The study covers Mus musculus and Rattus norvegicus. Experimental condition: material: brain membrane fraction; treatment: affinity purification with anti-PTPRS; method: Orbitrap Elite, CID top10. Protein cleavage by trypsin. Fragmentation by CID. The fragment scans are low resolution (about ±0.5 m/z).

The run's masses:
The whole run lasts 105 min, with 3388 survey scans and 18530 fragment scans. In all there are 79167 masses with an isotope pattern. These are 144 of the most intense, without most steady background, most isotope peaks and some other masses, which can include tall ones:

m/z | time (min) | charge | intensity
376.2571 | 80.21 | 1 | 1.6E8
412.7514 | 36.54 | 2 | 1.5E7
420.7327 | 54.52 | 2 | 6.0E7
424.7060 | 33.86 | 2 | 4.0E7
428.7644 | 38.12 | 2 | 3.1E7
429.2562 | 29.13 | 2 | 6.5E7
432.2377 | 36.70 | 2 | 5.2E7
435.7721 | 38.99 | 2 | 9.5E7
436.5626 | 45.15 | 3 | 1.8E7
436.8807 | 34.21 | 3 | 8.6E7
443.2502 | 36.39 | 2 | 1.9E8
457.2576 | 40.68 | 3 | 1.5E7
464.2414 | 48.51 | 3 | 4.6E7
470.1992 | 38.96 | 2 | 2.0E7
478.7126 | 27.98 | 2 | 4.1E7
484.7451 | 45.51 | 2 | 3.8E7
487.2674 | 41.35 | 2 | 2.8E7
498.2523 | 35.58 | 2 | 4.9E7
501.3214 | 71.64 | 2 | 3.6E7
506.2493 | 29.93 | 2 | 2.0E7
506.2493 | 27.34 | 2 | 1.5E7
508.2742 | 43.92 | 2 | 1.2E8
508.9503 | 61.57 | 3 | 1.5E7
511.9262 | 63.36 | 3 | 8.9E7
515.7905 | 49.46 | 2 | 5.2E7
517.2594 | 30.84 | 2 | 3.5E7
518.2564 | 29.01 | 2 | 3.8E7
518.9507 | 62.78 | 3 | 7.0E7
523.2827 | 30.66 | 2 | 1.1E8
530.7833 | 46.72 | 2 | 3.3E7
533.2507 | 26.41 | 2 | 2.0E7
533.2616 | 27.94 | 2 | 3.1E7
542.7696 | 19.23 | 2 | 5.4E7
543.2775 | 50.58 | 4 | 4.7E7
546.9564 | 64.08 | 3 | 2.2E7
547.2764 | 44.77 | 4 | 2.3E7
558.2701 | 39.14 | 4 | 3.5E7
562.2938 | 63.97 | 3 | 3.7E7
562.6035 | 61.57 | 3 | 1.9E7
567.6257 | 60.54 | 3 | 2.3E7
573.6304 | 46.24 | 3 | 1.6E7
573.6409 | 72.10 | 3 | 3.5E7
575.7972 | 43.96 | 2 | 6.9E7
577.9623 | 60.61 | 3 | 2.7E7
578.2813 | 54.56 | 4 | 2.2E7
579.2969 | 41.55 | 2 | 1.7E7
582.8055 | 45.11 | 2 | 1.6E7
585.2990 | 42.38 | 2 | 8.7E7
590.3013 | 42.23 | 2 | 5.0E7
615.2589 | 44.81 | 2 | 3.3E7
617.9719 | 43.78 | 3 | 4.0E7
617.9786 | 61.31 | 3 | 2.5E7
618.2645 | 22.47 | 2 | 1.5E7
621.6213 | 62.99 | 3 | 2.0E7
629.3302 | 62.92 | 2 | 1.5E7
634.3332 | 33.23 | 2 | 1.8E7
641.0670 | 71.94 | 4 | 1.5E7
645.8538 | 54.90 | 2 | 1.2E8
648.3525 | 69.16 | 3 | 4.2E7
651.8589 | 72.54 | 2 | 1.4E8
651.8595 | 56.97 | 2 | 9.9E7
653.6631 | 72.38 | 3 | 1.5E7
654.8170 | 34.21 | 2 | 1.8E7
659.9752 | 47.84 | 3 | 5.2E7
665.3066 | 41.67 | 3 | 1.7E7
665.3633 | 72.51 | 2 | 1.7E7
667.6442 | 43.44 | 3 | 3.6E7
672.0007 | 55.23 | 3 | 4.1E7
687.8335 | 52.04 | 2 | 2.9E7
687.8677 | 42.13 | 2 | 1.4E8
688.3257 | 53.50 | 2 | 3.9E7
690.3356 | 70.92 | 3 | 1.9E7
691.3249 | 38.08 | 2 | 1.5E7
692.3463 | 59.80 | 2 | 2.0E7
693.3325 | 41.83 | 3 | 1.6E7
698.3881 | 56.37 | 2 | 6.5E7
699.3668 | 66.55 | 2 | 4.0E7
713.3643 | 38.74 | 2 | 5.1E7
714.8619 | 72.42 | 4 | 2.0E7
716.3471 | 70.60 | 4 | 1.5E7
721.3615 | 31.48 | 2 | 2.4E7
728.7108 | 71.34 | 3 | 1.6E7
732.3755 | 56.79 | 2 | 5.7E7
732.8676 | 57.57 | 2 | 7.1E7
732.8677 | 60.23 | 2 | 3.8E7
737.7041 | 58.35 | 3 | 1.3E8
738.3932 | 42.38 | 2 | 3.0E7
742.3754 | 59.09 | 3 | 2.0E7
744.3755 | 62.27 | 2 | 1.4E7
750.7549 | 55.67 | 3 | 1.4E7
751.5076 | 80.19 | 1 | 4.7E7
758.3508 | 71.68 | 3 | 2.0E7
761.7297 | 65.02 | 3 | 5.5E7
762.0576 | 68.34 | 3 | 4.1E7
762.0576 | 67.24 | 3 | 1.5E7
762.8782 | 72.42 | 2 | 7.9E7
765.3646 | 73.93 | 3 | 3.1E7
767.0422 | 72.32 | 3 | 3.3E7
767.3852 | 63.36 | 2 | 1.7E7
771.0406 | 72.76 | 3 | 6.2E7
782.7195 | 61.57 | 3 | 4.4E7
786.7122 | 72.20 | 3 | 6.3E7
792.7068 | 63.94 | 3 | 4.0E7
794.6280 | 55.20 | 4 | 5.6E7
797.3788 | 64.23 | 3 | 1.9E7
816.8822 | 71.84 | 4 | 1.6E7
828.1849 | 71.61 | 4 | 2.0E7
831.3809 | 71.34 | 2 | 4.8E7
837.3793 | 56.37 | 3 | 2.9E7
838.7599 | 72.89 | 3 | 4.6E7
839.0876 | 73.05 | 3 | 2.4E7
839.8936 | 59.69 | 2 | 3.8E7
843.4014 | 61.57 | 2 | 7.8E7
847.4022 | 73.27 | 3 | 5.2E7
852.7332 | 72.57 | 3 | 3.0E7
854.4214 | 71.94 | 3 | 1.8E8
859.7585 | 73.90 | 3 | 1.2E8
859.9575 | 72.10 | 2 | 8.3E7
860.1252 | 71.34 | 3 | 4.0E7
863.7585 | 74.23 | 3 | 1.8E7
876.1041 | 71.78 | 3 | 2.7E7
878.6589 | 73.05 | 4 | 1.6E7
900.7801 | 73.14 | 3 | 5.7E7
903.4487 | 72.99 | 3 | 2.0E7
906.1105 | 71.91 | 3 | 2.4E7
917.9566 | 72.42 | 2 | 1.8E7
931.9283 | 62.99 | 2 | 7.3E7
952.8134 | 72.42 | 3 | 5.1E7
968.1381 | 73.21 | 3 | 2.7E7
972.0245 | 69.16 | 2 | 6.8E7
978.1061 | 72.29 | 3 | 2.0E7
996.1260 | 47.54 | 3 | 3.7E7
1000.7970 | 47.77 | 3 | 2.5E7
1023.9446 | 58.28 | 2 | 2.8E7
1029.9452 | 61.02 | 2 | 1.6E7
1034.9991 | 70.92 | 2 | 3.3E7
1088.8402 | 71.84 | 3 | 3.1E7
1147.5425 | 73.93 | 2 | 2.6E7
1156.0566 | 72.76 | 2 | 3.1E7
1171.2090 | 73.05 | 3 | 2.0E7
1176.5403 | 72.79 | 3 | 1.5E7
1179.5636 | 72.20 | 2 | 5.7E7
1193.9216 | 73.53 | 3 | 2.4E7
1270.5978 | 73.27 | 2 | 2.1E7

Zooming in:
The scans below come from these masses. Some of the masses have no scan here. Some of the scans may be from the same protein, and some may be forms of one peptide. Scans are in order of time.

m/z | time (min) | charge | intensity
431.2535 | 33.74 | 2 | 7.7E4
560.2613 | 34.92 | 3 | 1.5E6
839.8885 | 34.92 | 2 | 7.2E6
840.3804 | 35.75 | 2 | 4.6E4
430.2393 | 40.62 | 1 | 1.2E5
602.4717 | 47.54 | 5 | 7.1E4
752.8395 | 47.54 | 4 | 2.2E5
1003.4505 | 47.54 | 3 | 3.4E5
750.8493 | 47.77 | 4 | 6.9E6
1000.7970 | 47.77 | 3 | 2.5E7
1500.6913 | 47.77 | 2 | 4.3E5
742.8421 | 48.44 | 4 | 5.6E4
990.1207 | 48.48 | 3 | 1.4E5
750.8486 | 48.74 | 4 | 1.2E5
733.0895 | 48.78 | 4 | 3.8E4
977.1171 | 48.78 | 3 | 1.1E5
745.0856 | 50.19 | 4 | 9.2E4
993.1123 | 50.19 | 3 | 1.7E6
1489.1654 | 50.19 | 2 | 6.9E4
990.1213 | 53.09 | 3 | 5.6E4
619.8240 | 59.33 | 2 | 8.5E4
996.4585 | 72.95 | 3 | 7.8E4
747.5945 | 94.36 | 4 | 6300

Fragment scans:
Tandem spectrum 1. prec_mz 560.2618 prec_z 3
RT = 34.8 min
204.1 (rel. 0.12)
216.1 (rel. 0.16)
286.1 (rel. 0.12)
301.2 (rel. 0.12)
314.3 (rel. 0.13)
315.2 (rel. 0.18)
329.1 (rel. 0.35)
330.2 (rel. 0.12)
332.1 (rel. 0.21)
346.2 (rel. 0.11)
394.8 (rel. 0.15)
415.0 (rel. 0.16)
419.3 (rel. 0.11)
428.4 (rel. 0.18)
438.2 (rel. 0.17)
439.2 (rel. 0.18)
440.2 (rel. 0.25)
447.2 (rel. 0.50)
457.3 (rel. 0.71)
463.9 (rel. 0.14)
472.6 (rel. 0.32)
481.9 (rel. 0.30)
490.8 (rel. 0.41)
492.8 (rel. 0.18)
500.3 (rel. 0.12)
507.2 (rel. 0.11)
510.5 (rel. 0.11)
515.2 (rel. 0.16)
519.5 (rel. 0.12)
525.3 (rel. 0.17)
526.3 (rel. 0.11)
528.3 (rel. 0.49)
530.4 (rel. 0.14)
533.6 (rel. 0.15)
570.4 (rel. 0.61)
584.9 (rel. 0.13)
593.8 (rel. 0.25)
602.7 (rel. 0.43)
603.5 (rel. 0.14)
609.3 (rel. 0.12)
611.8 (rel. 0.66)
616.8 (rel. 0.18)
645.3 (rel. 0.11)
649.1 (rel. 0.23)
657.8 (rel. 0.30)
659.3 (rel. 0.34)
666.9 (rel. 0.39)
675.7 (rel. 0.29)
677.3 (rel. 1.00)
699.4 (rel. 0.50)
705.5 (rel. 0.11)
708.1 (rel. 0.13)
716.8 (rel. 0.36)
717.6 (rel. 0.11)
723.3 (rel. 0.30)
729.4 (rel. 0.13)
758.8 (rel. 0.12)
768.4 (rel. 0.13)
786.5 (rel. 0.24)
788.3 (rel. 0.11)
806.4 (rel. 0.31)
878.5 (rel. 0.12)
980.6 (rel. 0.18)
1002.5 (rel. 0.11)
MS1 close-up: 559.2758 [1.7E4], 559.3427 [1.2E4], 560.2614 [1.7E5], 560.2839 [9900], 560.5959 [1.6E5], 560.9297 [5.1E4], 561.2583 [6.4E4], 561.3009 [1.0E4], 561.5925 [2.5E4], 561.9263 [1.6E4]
Likeliest peptide: SGALQIESSEETDQGK
Estimated probability: 99%
From: Receptor-type tyrosine-protein phosphatase S (Ptprs, B0V2N1, Mus musculus)
Explained peaks:
ion	m/z
y2	204.1
y3	332.1
y4	447.2
y6	677.3
y7	806.4
y9 2+	490.8
y11 2+	611.8
b3	216.1
b4	329.1
b5	457.3
b6	570.4
b7	699.4
b8	786.5
b10	1002.5
b12 2+	616.8
y7-H2O	788.3
b5-H2O	439.2
b5-NH3	440.2
b9-H2O 2+	428.4
b14-H2O 2+	729.4

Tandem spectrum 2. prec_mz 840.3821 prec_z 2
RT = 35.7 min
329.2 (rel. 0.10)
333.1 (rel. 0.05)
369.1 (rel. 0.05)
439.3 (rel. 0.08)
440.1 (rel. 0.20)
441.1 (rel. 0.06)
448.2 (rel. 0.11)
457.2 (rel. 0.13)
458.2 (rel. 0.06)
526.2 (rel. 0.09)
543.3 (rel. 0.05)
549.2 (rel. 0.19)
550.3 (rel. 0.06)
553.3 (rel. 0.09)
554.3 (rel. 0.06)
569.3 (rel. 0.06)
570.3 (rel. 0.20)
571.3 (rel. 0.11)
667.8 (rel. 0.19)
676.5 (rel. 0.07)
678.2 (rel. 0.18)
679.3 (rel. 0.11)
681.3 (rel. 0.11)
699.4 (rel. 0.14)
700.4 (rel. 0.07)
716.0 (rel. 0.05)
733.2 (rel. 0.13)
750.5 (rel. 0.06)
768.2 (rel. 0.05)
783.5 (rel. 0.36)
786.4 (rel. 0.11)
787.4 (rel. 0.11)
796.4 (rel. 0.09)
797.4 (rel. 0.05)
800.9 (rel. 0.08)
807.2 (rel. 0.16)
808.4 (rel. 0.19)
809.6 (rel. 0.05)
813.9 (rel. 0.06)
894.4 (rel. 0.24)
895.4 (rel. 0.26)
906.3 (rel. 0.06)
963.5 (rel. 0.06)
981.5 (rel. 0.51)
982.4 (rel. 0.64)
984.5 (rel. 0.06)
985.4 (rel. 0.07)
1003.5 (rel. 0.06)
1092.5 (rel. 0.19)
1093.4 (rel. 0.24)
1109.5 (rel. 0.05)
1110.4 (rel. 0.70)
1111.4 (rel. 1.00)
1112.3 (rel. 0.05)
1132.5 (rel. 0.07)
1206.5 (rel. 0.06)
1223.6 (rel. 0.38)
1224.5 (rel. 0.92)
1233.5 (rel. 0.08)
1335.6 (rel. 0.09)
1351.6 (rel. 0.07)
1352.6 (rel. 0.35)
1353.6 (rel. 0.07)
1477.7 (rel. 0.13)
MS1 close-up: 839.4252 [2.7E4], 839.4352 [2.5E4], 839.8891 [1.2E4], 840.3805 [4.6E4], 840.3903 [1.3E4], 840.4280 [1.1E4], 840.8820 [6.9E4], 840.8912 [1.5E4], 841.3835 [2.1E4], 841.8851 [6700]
Against scan 1, this peptide measures about 0.99 Da heavier. The peaks in common include scan 1's b4, b5, b6, b7 and b8.
Likeliest peptide: SGALQIESSEETDQ(+0.98)GK
Estimated probability: 95%
From: Receptor-type tyrosine-protein phosphatase S (Ptprs, B0V2N1, Mus musculus)
Explained peaks:
ion	m/z
y3	333.1
y4	448.2
y5	549.2
y6	678.2
y7	807.2
y8	894.4
y9	981.5
y10	1110.4
y11	1223.6
y12	1351.6
y12 2+	676.5
b4	329.2
b5	457.2
b6	570.3
b7	699.4
b8	786.4
y9-H2O	963.5
y10-H2O	1092.5
y10-NH3	1093.4
y11-NH3	1206.5
b5-H2O	439.3
b5-NH3	440.1
b6-NH3	553.3
b7-H2O	681.3
b10-H2O	984.5
b10-NH3	985.4
b5-NH3 isotope	441.1
y5 isotope	550.3
b7 isotope	700.4

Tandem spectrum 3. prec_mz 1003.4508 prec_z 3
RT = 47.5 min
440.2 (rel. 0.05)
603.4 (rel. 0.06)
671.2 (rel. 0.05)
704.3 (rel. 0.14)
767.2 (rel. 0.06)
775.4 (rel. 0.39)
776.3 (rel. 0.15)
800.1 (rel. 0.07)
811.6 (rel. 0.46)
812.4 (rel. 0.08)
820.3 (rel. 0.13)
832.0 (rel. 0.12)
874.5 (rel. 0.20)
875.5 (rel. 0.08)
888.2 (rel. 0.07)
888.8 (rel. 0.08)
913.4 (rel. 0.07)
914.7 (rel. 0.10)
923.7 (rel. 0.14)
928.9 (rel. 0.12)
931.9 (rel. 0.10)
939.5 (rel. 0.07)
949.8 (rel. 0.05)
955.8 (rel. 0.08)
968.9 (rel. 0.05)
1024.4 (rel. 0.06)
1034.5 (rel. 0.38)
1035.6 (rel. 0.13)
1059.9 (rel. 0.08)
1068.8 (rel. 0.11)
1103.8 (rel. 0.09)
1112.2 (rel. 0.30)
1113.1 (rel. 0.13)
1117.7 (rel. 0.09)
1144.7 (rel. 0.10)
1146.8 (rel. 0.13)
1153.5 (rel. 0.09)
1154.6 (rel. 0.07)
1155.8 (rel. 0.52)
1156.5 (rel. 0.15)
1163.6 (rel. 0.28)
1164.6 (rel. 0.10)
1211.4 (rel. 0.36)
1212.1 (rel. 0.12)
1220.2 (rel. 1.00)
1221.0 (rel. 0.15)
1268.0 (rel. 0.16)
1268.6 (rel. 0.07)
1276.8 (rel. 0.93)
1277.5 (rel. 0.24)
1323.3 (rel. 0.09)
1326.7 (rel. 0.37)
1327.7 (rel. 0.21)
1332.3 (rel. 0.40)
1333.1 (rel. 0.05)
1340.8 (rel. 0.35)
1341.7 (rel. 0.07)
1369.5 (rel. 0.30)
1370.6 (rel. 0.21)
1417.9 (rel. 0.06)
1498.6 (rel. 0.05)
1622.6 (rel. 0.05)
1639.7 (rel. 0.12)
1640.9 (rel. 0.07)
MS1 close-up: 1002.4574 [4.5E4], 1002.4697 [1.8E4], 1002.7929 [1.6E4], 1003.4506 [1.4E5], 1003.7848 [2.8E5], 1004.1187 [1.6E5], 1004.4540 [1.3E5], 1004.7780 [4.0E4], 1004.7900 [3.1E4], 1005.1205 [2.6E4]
Likeliest peptide: SGALQIESSEETDQGKYEC(+57.02)VATNSAGVR with a sodium ion in place of a proton (+21.982 Da) (unlocalised)
Estimated probability: 90%
From: Receptor-type tyrosine-protein phosphatase S (Ptprs, B0V2N1, Mus musculus)
Explained peaks:
ion	m/z
y6	603.4
y7	704.3
y8	775.4
y9	874.5
y10	1034.5
y11	1163.6
y12	1326.7
y15	1639.7
y15 2+	820.3
y17 2+	928.9
y19 2+	1068.8
y20 2+	1112.2
y21 2+	1155.8
y22 2+	1220.2
y23 2+	1276.8
y24 2+	1340.8
y25 3+	931.9
b10	1024.4
b11	1153.5
b13	1369.5
b17 2+	923.7
b20 2+	1117.7
b27 2+	1417.9
y15-H2O 2+	811.6
b5-NH3	440.2
y8 isotope	776.3
y9 isotope	875.5
y10 isotope	1035.6
b11 isotope	1154.6
y11 isotope	1164.6
y12 isotope	1327.7
b13 isotope	1370.6
y15 isotope	1640.9

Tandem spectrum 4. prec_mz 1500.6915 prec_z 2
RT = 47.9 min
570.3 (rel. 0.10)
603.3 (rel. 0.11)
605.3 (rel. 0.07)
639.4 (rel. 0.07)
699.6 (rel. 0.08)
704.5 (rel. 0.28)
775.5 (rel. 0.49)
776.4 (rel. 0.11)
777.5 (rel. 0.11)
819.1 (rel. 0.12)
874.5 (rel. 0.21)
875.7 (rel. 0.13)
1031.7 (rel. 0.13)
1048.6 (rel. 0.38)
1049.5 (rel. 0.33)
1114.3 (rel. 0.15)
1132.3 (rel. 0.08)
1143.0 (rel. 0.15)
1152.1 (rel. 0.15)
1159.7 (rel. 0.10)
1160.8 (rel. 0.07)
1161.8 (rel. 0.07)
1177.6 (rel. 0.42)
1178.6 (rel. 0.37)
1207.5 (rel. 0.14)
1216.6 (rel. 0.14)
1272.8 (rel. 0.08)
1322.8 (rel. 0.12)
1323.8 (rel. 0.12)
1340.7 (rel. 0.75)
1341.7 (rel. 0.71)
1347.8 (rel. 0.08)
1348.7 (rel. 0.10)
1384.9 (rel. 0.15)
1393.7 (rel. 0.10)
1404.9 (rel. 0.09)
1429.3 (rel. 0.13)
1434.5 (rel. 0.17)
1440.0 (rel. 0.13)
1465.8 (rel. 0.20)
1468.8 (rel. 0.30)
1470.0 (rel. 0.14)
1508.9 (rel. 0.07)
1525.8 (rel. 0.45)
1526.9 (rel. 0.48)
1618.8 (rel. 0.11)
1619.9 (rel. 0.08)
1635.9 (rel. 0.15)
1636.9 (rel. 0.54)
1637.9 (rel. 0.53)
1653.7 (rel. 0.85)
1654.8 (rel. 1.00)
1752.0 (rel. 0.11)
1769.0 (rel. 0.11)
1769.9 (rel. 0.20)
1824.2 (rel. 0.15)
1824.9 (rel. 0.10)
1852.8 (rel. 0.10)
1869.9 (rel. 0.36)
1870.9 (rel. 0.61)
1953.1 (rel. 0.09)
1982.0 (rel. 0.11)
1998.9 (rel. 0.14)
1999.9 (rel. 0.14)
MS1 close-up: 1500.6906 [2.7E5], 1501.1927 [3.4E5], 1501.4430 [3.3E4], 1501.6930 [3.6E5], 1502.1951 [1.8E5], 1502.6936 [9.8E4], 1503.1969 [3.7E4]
Against scan 3, this peptide measures about 7.96 Da lighter. Shared peaks include that scan's y6, y7, y8 and y9. Shifted by that mass, divided by the ion's charge: scan 3's y23 2+ to 1272.8.
Likeliest peptide: SGALQIESSEETDQGKYEC(+71.04)VATNSAGVR
Estimated probability: 90%
From: Receptor-type tyrosine-protein phosphatase S (Ptprs, B0V2N1, Mus musculus)
Explained peaks:
ion	m/z
y6	603.3
y7	704.5
y8	775.5
y9	874.5
y10	1048.6
y11	1177.6
y12	1340.7
y13	1468.8
y14	1525.8
y15	1653.7
y16	1769.0
y17	1869.9
y18	1998.9
y23 2+	1272.8
b6	570.3
b7	699.6
b13	1347.8
y11-H2O	1159.7
y12-H2O	1322.8
y14-NH3	1508.9
y15-H2O	1635.9
y15-NH3	1636.9
y18-NH3	1982.0
y8 isotope	776.4
y9 isotope	875.7
y11-H2O isotope	1160.8
y11 isotope	1178.6
y12-H2O isotope	1323.8
y12 isotope	1341.7
y13 isotope	1470.0
y14 isotope	1526.9
y15-NH3 isotope	1637.9
y15 isotope	1654.8
y18 isotope	1999.9

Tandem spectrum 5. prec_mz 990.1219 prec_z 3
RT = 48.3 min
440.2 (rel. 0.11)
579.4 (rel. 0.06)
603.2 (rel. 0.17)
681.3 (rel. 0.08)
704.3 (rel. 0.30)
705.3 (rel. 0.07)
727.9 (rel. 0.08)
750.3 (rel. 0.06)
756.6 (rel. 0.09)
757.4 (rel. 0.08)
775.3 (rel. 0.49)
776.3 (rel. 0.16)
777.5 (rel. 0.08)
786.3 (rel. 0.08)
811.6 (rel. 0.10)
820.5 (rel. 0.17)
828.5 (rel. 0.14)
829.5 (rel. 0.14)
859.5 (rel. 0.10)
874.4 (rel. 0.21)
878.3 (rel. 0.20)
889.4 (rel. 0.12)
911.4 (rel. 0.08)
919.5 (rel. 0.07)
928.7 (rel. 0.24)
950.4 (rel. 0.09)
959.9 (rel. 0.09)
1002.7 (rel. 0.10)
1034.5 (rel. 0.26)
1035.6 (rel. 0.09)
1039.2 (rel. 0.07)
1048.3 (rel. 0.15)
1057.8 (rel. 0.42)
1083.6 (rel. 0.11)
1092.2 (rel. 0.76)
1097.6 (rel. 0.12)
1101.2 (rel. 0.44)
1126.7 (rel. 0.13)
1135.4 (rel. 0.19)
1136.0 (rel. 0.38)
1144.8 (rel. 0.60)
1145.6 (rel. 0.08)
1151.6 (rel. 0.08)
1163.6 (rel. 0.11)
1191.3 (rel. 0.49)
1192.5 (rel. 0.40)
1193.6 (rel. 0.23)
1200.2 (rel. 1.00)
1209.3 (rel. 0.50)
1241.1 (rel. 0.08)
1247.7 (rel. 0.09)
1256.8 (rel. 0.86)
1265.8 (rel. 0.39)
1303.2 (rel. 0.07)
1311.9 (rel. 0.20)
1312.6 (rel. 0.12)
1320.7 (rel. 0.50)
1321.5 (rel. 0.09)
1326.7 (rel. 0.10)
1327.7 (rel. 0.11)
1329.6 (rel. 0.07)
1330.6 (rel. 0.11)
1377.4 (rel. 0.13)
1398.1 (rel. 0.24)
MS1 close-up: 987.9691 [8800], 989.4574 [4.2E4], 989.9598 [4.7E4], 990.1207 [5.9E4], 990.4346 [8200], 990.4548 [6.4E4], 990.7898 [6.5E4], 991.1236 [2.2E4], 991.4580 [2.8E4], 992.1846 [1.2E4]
Likeliest peptide: no confident match

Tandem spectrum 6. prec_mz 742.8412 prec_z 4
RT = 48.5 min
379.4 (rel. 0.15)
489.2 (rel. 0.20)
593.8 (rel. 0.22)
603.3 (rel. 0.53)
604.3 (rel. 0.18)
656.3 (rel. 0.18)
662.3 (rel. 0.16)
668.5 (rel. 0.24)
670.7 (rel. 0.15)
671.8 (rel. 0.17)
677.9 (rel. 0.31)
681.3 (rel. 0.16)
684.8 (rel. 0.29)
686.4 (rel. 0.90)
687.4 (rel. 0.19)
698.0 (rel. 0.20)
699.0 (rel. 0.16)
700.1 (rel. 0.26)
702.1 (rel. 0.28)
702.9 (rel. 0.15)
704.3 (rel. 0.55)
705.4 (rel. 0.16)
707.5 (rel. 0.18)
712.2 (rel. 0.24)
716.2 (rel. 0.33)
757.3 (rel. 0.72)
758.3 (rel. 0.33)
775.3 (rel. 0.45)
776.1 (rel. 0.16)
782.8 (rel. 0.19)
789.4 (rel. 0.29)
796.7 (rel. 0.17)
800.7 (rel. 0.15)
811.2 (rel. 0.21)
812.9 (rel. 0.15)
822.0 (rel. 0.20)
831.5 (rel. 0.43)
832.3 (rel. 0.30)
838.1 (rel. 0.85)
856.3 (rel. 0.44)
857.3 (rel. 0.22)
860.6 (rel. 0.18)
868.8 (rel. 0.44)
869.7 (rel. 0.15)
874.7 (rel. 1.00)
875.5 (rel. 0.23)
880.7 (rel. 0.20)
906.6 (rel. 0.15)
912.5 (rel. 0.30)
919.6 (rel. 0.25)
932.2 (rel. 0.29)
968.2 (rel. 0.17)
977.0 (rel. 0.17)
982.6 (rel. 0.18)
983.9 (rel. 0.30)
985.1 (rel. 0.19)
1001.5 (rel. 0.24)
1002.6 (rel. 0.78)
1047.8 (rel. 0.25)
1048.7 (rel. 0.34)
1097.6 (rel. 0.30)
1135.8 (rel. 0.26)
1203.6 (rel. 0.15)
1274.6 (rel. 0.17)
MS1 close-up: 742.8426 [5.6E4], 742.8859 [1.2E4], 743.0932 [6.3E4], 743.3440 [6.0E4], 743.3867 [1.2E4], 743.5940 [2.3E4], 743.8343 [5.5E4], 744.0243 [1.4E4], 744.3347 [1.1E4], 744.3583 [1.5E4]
Compared with scan 4, this peptide measures about 32.03 Da lighter. Recurring here: scan 4's y6, y7 and y8.
Likeliest peptide: SGALQIESSEETDQGKYE(-18.01)C(+57.02)VATNSAGVR
Estimated probability: 60%
Other contenders: SGALQIESSEETD(-18.01)QGKYEC(+57.02)VATNSAGVR (confidence 20%)
From: Receptor-type tyrosine-protein phosphatase S (Ptprs, B0V2N1, Mus musculus), if the peptide is right
Explained peaks, taking the likeliest candidate:
ion	m/z
y5	489.2
y6	603.3
y7	704.3
y8	775.3
y15 2+	811.2
y16 2+	868.8
y17 2+	919.6
y18 2+	983.9
y19 2+	1048.7
y21 2+	1135.8
y23 3+	838.1
b10	1002.6
b17 2+	912.5
b18 2+	968.2
b19 2+	1047.8
b20 2+	1097.6
b7-H2O	681.3
b16-H2O 2+	822.0
y21 3+ or y8-H2O	757.3
y6 isotope	604.3
y7 isotope	705.4
y8 isotope	776.1

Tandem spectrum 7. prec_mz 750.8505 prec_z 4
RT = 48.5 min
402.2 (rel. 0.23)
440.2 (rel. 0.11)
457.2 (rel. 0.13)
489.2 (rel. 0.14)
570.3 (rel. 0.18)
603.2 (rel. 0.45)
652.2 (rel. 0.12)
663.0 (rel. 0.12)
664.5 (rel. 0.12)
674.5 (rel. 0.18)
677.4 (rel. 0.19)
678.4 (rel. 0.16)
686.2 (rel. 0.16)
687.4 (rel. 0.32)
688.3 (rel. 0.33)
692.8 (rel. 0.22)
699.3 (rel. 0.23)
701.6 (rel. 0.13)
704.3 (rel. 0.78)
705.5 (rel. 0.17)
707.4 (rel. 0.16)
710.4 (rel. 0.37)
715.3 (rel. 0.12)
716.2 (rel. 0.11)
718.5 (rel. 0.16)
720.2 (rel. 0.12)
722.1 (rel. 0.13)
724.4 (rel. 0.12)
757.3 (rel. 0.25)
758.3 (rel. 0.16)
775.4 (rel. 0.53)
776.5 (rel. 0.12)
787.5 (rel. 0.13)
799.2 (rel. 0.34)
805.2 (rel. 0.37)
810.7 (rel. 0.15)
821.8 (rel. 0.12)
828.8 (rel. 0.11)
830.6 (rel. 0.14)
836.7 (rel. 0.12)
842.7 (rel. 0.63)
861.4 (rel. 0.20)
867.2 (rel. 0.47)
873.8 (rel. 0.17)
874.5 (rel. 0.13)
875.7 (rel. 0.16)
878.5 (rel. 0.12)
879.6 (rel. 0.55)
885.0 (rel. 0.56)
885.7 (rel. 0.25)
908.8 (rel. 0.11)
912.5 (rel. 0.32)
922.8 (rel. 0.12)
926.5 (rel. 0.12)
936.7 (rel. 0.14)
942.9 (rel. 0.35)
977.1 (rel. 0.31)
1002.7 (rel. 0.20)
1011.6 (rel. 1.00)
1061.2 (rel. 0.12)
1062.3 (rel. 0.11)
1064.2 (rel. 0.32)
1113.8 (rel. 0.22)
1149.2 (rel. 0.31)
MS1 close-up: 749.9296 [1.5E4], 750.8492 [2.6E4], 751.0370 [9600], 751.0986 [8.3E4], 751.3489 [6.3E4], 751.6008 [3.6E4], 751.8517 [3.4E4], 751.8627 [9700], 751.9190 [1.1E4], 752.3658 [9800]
The same neutral mass as scan 4, at another charge. The peaks in common include that scan's b6, b7, y6, y7 and y8.
Likeliest peptide: SGALQIESSEETDQGKYEC(+71.04)VATNSAGVR
Estimated probability: 70%
From: Receptor-type tyrosine-protein phosphatase S (Ptprs, B0V2N1, Mus musculus), if the peptide is right
Explained peaks:
ion	m/z
y4	402.2
y5	489.2
y6	603.2
y7	704.3
y8	775.4
y16 2+	885.0
b5	457.2
b6	570.3
b7	699.3
b17 2+	912.5
b18 2+	977.1
b19 2+	1064.2
b20 2+	1113.8
b21 2+	1149.2
y8-H2O	757.3
b5-NH3	440.2
y7 isotope	705.5
y8 isotope	776.5

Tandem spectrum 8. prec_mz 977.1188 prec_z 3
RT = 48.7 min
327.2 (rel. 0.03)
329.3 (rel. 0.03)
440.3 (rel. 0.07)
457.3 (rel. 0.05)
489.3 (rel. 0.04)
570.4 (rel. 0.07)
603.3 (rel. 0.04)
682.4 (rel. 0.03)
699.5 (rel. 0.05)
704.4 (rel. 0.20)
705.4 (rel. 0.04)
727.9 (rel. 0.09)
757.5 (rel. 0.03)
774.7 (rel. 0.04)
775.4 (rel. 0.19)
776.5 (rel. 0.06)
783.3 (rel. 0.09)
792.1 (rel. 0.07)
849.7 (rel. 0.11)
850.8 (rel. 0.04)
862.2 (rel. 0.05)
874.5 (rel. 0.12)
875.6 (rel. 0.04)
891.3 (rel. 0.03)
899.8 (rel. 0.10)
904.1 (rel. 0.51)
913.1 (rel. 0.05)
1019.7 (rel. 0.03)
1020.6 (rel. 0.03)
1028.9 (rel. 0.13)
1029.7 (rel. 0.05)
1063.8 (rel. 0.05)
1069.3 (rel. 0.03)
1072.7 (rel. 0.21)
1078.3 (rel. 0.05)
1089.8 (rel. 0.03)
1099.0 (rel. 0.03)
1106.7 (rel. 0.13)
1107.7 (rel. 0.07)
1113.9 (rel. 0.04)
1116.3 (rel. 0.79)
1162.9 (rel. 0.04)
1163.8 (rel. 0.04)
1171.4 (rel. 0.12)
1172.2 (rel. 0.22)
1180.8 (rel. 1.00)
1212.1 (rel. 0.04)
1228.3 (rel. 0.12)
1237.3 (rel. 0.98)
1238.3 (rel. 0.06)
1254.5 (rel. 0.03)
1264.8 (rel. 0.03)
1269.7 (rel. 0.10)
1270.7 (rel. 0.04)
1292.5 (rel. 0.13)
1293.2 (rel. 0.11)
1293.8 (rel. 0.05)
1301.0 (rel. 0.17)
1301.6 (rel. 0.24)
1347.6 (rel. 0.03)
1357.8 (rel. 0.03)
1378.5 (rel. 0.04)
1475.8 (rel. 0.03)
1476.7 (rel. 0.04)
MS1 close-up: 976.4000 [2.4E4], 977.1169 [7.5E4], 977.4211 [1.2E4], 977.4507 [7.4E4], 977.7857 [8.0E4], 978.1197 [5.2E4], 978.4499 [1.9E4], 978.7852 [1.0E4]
Compared with scan 4, the neutral mass is about 71.03 Da lighter. The peaks in common include that scan's b6, b13, y6, y7, y8 and y9. Moved by the same mass, divided by the ion's charge: scan 4's y11 to 1106.7, y12 to 1269.7, y23 2+ to 1237.3.
Likeliest peptide: SGALQIESSEETDQGKYECVATNSAGVR
Estimated probability: 99%
From: Receptor-type tyrosine-protein phosphatase S (Ptprs, B0V2N1, Mus musculus)
Explained peaks:
ion	m/z
y5	489.3
y6	603.3
y7	704.4
y8	775.4
y9	874.5
y11	1106.7
y12	1269.7
y14 2+	727.9
y15 2+	792.1
y16 2+	849.7
y20 2+	1072.7
y21 2+	1116.3
y22 2+	1180.8
y23 2+	1237.3
y24 2+	1301.0
y25 2+	1357.8
b4	329.3
b5	457.3
b6	570.4
b13	1347.6
b14	1475.8
b20 2+	1078.3
b24 2+	1264.8
y8-H2O	757.5
y23-H2O 2+	1228.3
b5-NH3	440.3
b7-NH3	682.4
b23-H2O 2+	1212.1
y15-H2O 2+ or y15-NH3 2+	783.3
y17 2+ or y25-H2O 3+	899.8
y19 2+ or b19 2+	1028.9
y7 isotope	705.4
y8 isotope	776.5
y9 isotope	875.6
y11 isotope	1107.7
y12 isotope	1270.7

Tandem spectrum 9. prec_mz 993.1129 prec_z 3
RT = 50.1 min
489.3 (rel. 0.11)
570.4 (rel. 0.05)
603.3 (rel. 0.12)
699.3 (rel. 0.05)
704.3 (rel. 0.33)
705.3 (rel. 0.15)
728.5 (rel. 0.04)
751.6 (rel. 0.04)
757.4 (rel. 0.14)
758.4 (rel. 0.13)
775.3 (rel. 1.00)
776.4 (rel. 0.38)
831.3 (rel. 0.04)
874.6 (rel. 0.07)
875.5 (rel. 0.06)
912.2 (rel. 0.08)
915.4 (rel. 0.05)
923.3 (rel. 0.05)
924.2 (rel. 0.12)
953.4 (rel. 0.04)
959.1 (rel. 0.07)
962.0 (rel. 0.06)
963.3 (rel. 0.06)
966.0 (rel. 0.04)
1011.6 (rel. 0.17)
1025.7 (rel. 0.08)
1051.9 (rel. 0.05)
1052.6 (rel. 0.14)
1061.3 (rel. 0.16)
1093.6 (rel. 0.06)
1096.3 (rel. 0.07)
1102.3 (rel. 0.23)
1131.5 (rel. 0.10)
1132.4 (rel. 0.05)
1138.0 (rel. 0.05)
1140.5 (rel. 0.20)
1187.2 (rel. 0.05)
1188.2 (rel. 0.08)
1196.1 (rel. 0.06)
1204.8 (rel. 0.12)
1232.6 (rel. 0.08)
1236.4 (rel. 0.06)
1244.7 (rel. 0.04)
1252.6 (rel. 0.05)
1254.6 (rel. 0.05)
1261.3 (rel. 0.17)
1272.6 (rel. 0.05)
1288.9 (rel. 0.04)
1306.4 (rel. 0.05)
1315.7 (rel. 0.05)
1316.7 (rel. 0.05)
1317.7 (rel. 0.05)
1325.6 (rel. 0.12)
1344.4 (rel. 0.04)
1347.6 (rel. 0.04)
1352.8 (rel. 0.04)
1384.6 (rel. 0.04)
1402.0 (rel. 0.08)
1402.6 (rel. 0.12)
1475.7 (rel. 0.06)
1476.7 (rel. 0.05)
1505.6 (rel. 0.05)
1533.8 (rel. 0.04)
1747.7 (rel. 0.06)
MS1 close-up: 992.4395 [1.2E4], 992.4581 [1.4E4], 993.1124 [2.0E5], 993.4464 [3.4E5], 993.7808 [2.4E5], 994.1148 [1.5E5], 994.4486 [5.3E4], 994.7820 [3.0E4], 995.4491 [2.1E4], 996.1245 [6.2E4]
Relative to scan 8, this peptide measures about 47.98 Da heavier. Recurring here: that scan's b6, b13, b14, y5, y6, y7, y8 and y9. Shifted by that mass, divided by the ion's charge: scan 8's b20 2+ to 1102.3, y21 2+ to 1140.5, y22 2+ to 1204.8, y23 2+ to 1261.3.
Likeliest peptide: SGALQIESSEETDQGKYEC(+47.98)VATNSAGVR
Estimated probability: 90%
From: Receptor-type tyrosine-protein phosphatase S (Ptprs, B0V2N1, Mus musculus)
Explained peaks:
ion	m/z
y5	489.3
y6	603.3
y7	704.3
y8	775.3
y9	874.6
y17 2+	924.2
y21 2+	1140.5
y22 2+	1204.8
y23 2+	1261.3
b6	570.4
b7	699.3
b11	1131.5
b12	1232.6
b13	1347.6
b14	1475.7
b19 2+	1052.6
b20 2+	1102.3
b22 2+	1188.2
b26 2+	1352.8
b27 2+	1402.0
y8-H2O	757.4
y7 isotope	705.3
y8 isotope	776.4
b11 isotope	1132.4
b14 isotope	1476.7

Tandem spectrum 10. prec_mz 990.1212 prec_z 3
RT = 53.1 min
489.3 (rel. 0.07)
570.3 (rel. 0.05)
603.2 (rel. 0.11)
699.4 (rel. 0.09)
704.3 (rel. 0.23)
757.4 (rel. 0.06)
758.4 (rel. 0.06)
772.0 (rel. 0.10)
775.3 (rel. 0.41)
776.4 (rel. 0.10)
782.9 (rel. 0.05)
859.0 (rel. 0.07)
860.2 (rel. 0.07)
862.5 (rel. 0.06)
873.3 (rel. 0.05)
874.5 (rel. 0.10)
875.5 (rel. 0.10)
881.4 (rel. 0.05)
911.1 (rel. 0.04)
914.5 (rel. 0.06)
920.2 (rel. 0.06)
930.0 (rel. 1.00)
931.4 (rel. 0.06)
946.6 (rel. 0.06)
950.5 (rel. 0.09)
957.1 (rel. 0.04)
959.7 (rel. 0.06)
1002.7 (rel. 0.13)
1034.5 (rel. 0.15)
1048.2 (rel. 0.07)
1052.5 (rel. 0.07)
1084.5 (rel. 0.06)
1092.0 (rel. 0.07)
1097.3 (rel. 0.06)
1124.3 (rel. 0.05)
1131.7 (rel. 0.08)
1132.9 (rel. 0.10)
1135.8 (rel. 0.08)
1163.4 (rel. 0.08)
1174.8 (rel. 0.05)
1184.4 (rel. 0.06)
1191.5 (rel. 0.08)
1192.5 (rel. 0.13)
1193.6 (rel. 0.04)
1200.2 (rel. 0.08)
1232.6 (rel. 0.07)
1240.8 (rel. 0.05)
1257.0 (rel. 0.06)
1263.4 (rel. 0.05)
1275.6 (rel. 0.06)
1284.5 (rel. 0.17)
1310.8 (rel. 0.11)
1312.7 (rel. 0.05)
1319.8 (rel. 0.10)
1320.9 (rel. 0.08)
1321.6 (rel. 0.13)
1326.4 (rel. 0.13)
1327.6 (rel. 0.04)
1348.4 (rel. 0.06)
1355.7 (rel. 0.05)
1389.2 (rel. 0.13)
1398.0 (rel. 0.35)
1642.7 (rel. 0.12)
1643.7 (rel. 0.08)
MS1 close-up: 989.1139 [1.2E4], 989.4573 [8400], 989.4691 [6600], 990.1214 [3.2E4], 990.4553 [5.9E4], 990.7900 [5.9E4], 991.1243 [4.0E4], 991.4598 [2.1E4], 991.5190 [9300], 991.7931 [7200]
Likeliest peptide: SGALQIESSEETD(-18.01)QGKYEC(+57.02)VATNSAGVR
Estimated probability: 40%
Other contenders: SGALQIESSEET(-18.01)DQGKYEC(+57.02)VATNSAGVR (confidence 20%); SGALQIESSEE(-18.01)TDQGKYEC(+57.02)VATNSAGVR (confidence 10%)
From: Receptor-type tyrosine-protein phosphatase S (Ptprs, B0V2N1, Mus musculus), if the peptide is right
Explained peaks, taking the likeliest candidate:
ion	m/z
y5	489.3
y6	603.2
y7	704.3
y8	775.3
y9	874.5
y10	1034.5
y11	1163.4
y12	1326.4
y20 2+	1092.0
y21 2+	1135.8
y22 2+	1200.2
b6	570.3
b7	699.4
b9	873.3
b12	1232.6
b16	1642.7
b21 2+	1132.9
b24 2+	1284.5
b25 2+	1319.8
b27 2+	1398.0
y8 isotope	776.4
y12 isotope	1327.6
b16 isotope	1643.7

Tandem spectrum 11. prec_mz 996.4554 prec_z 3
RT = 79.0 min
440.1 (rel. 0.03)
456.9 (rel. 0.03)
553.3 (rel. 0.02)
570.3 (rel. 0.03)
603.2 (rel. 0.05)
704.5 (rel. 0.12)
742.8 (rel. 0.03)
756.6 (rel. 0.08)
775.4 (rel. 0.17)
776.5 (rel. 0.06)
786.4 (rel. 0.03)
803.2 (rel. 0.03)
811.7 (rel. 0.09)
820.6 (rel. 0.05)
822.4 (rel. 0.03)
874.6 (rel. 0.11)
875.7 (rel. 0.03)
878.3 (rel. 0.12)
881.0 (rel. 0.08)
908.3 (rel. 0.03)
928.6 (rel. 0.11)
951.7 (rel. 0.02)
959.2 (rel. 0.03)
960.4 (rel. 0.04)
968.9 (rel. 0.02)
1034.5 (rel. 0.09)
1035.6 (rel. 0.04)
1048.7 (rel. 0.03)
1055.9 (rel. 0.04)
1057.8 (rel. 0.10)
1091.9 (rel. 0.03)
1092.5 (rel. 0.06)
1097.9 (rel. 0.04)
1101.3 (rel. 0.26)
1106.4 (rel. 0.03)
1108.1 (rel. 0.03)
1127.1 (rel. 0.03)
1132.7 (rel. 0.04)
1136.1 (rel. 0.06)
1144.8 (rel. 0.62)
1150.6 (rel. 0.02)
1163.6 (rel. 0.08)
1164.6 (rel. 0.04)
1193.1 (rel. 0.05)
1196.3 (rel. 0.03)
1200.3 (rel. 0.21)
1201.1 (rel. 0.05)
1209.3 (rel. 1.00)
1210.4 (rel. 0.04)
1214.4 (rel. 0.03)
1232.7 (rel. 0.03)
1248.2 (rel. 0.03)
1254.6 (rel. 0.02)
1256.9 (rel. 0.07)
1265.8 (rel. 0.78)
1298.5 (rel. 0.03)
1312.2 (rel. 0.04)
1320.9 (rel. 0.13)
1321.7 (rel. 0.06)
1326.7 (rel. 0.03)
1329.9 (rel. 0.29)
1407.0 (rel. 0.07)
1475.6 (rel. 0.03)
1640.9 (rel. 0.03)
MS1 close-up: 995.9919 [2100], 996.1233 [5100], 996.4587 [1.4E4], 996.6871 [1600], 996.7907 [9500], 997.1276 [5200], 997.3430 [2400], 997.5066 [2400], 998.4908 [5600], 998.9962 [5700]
Likeliest peptide: SGALQIESSEETDQGKYEC(+57.02)VATNSAGVR as its M+1 isotope
Estimated probability: 50%
Other contenders: SGALQIESSEETDQ(+0.98)GKYEC(+57.02)VATNSAGVR (confidence 35%)
From: Receptor-type tyrosine-protein phosphatase S (Ptprs, B0V2N1, Mus musculus)
Explained peaks, taking the likeliest candidate:
ion	m/z
y6	603.2
y7	704.5
y8	775.4
y9	874.6
y10	1034.5
y11	1163.6
y12	1326.7
y14 2+	756.6
y15 2+	820.6
y16 2+	878.3
y17 2+	928.6
y19 2+	1057.8
y20 2+	1101.3
y21 2+	1144.8
y22 2+	1209.3
y23 2+	1265.8
y24 2+	1329.9
b6	570.3
b8	786.4
b12	1232.7
b14	1475.6
y15-H2O 2+	811.7
y22-H2O 2+	1200.3
y24-H2O 3+	881.0
b6-NH3	553.3
y24-H2O 2+ or y24-NH3 2+	1320.9
y8 isotope	776.5
y9 isotope	875.7
y10 isotope	1035.6
y11 isotope	1164.6

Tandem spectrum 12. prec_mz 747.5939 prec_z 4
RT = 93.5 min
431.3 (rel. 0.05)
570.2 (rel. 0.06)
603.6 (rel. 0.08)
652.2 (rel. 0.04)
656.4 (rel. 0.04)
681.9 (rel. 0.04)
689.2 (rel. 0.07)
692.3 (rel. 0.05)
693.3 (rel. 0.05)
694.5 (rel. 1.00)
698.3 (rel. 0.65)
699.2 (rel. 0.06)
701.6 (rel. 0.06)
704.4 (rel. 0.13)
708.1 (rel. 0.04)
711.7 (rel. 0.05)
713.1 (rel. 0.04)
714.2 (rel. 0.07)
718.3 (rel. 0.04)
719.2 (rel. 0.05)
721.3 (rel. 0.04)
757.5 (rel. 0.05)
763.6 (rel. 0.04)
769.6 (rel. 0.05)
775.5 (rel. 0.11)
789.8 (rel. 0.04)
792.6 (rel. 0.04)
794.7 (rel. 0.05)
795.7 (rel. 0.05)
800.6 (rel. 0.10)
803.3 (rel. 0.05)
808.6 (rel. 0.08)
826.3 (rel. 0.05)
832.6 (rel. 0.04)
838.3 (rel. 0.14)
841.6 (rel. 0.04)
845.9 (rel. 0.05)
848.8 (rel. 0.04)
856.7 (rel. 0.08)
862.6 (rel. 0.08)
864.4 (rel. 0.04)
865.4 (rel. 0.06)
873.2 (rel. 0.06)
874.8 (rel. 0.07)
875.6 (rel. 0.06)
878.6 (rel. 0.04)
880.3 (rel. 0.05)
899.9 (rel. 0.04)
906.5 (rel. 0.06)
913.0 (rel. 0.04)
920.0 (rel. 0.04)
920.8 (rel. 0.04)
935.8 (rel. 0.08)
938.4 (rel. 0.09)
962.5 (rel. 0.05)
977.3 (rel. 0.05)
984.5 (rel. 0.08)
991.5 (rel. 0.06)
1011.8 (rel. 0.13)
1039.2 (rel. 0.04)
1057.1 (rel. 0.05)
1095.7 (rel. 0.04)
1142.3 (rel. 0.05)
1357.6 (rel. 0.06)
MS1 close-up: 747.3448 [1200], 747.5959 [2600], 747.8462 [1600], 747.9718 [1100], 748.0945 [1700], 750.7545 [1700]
Relative to scan 8, this peptide measures about 58.01 Da heavier. The peaks in common include scan 8's b6, y6, y7 and y8. Shifted by that mass, divided by the ion's charge: scan 8's y16 2+ to 878.6.
Likeliest peptide: SGALQIESSEETDQ(+0.98)GKYEC(+57.02)VATNSAGVR
Estimated probability: 55%
Other contenders: SGALQIESSEETDQGKYEC(+57.02)VATNSAGVR as its M+1 isotope (confidence 30%)
From: Receptor-type tyrosine-protein phosphatase S (Ptprs, B0V2N1, Mus musculus)
Explained peaks, taking the likeliest candidate:
ion	m/z
y6	603.6
y7	704.4
y8	775.5
y16 2+	878.6
b6	570.2
b17 2+	913.0
y8-H2O	757.5
y9-H2O or b9-NH3	856.7
b10-H2O or y18-H2O 2+	984.5

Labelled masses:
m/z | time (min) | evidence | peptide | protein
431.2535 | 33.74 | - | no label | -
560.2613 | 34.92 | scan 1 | SGALQIESSEETDQGK | Ptprs
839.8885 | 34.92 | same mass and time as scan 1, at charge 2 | SGALQIESSEETDQGK | Ptprs
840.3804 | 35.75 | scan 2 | SGALQIESSEETDQ(+0.98)GK | Ptprs
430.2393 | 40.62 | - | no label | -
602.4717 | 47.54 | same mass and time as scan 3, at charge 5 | SGALQIESSEETDQGKYEC(+57.02)VATNSAGVR + a sodium ion in place of a proton (+21.982 Da) (site open) | Ptprs
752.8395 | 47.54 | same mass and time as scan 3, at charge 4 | SGALQIESSEETDQGKYEC(+57.02)VATNSAGVR and a sodium ion in place of a proton (+21.982 Da), position not fixed by the fragments | Ptprs
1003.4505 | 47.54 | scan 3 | SGALQIESSEETDQGKYEC(+57.02)VATNSAGVR and a sodium ion in place of a proton (+21.982 Da), position not fixed by the fragments | Ptprs
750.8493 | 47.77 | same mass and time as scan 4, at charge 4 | SGALQIESSEETDQGKYEC(+71.04)VATNSAGVR | Ptprs
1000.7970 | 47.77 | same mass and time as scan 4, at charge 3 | SGALQIESSEETDQGKYEC(+71.04)VATNSAGVR | Ptprs
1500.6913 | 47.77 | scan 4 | SGALQIESSEETDQGKYEC(+71.04)VATNSAGVR | Ptprs
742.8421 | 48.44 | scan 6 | SGALQIESSEETDQGKYE(-18.01)C(+57.02)VATNSAGVR (uncertain) | Ptprs, if the peptide is right
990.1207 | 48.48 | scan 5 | no label | -
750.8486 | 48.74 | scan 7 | SGALQIESSEETDQGKYEC(+71.04)VATNSAGVR (uncertain) | Ptprs, if the peptide is right
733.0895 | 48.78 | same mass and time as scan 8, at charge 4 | SGALQIESSEETDQGKYECVATNSAGVR | Ptprs
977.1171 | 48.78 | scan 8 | SGALQIESSEETDQGKYECVATNSAGVR | Ptprs
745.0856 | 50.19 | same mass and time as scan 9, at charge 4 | SGALQIESSEETDQGKYEC(+47.98)VATNSAGVR | Ptprs
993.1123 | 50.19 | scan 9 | SGALQIESSEETDQGKYEC(+47.98)VATNSAGVR | Ptprs
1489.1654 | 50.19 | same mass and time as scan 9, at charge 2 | SGALQIESSEETDQGKYEC(+47.98)VATNSAGVR | Ptprs
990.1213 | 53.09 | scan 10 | SGALQIESSEETD(-18.01)QGKYEC(+57.02)VATNSAGVR (only a guess) | Ptprs, if the peptide is right
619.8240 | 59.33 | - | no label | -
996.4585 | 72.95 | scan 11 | SGALQIESSEETDQGKYEC(+57.02)VATNSAGVR as its M+1 isotope (modification uncertain) | Ptprs
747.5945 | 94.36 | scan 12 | SGALQIESSEETDQ(+0.98)GKYEC(+57.02)VATNSAGVR (uncertain) | Ptprs

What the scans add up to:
- Scans 1, 2, 3, 4, 8, 9, 11 and 12: 2 peptides of Receptor-type tyrosine-protein phosphatase S (Ptprs, B0V2N1, Mus musculus). These scans cover residues 189-216 of its 1907 residues. Scans 6, 7 and 10 may belong here too.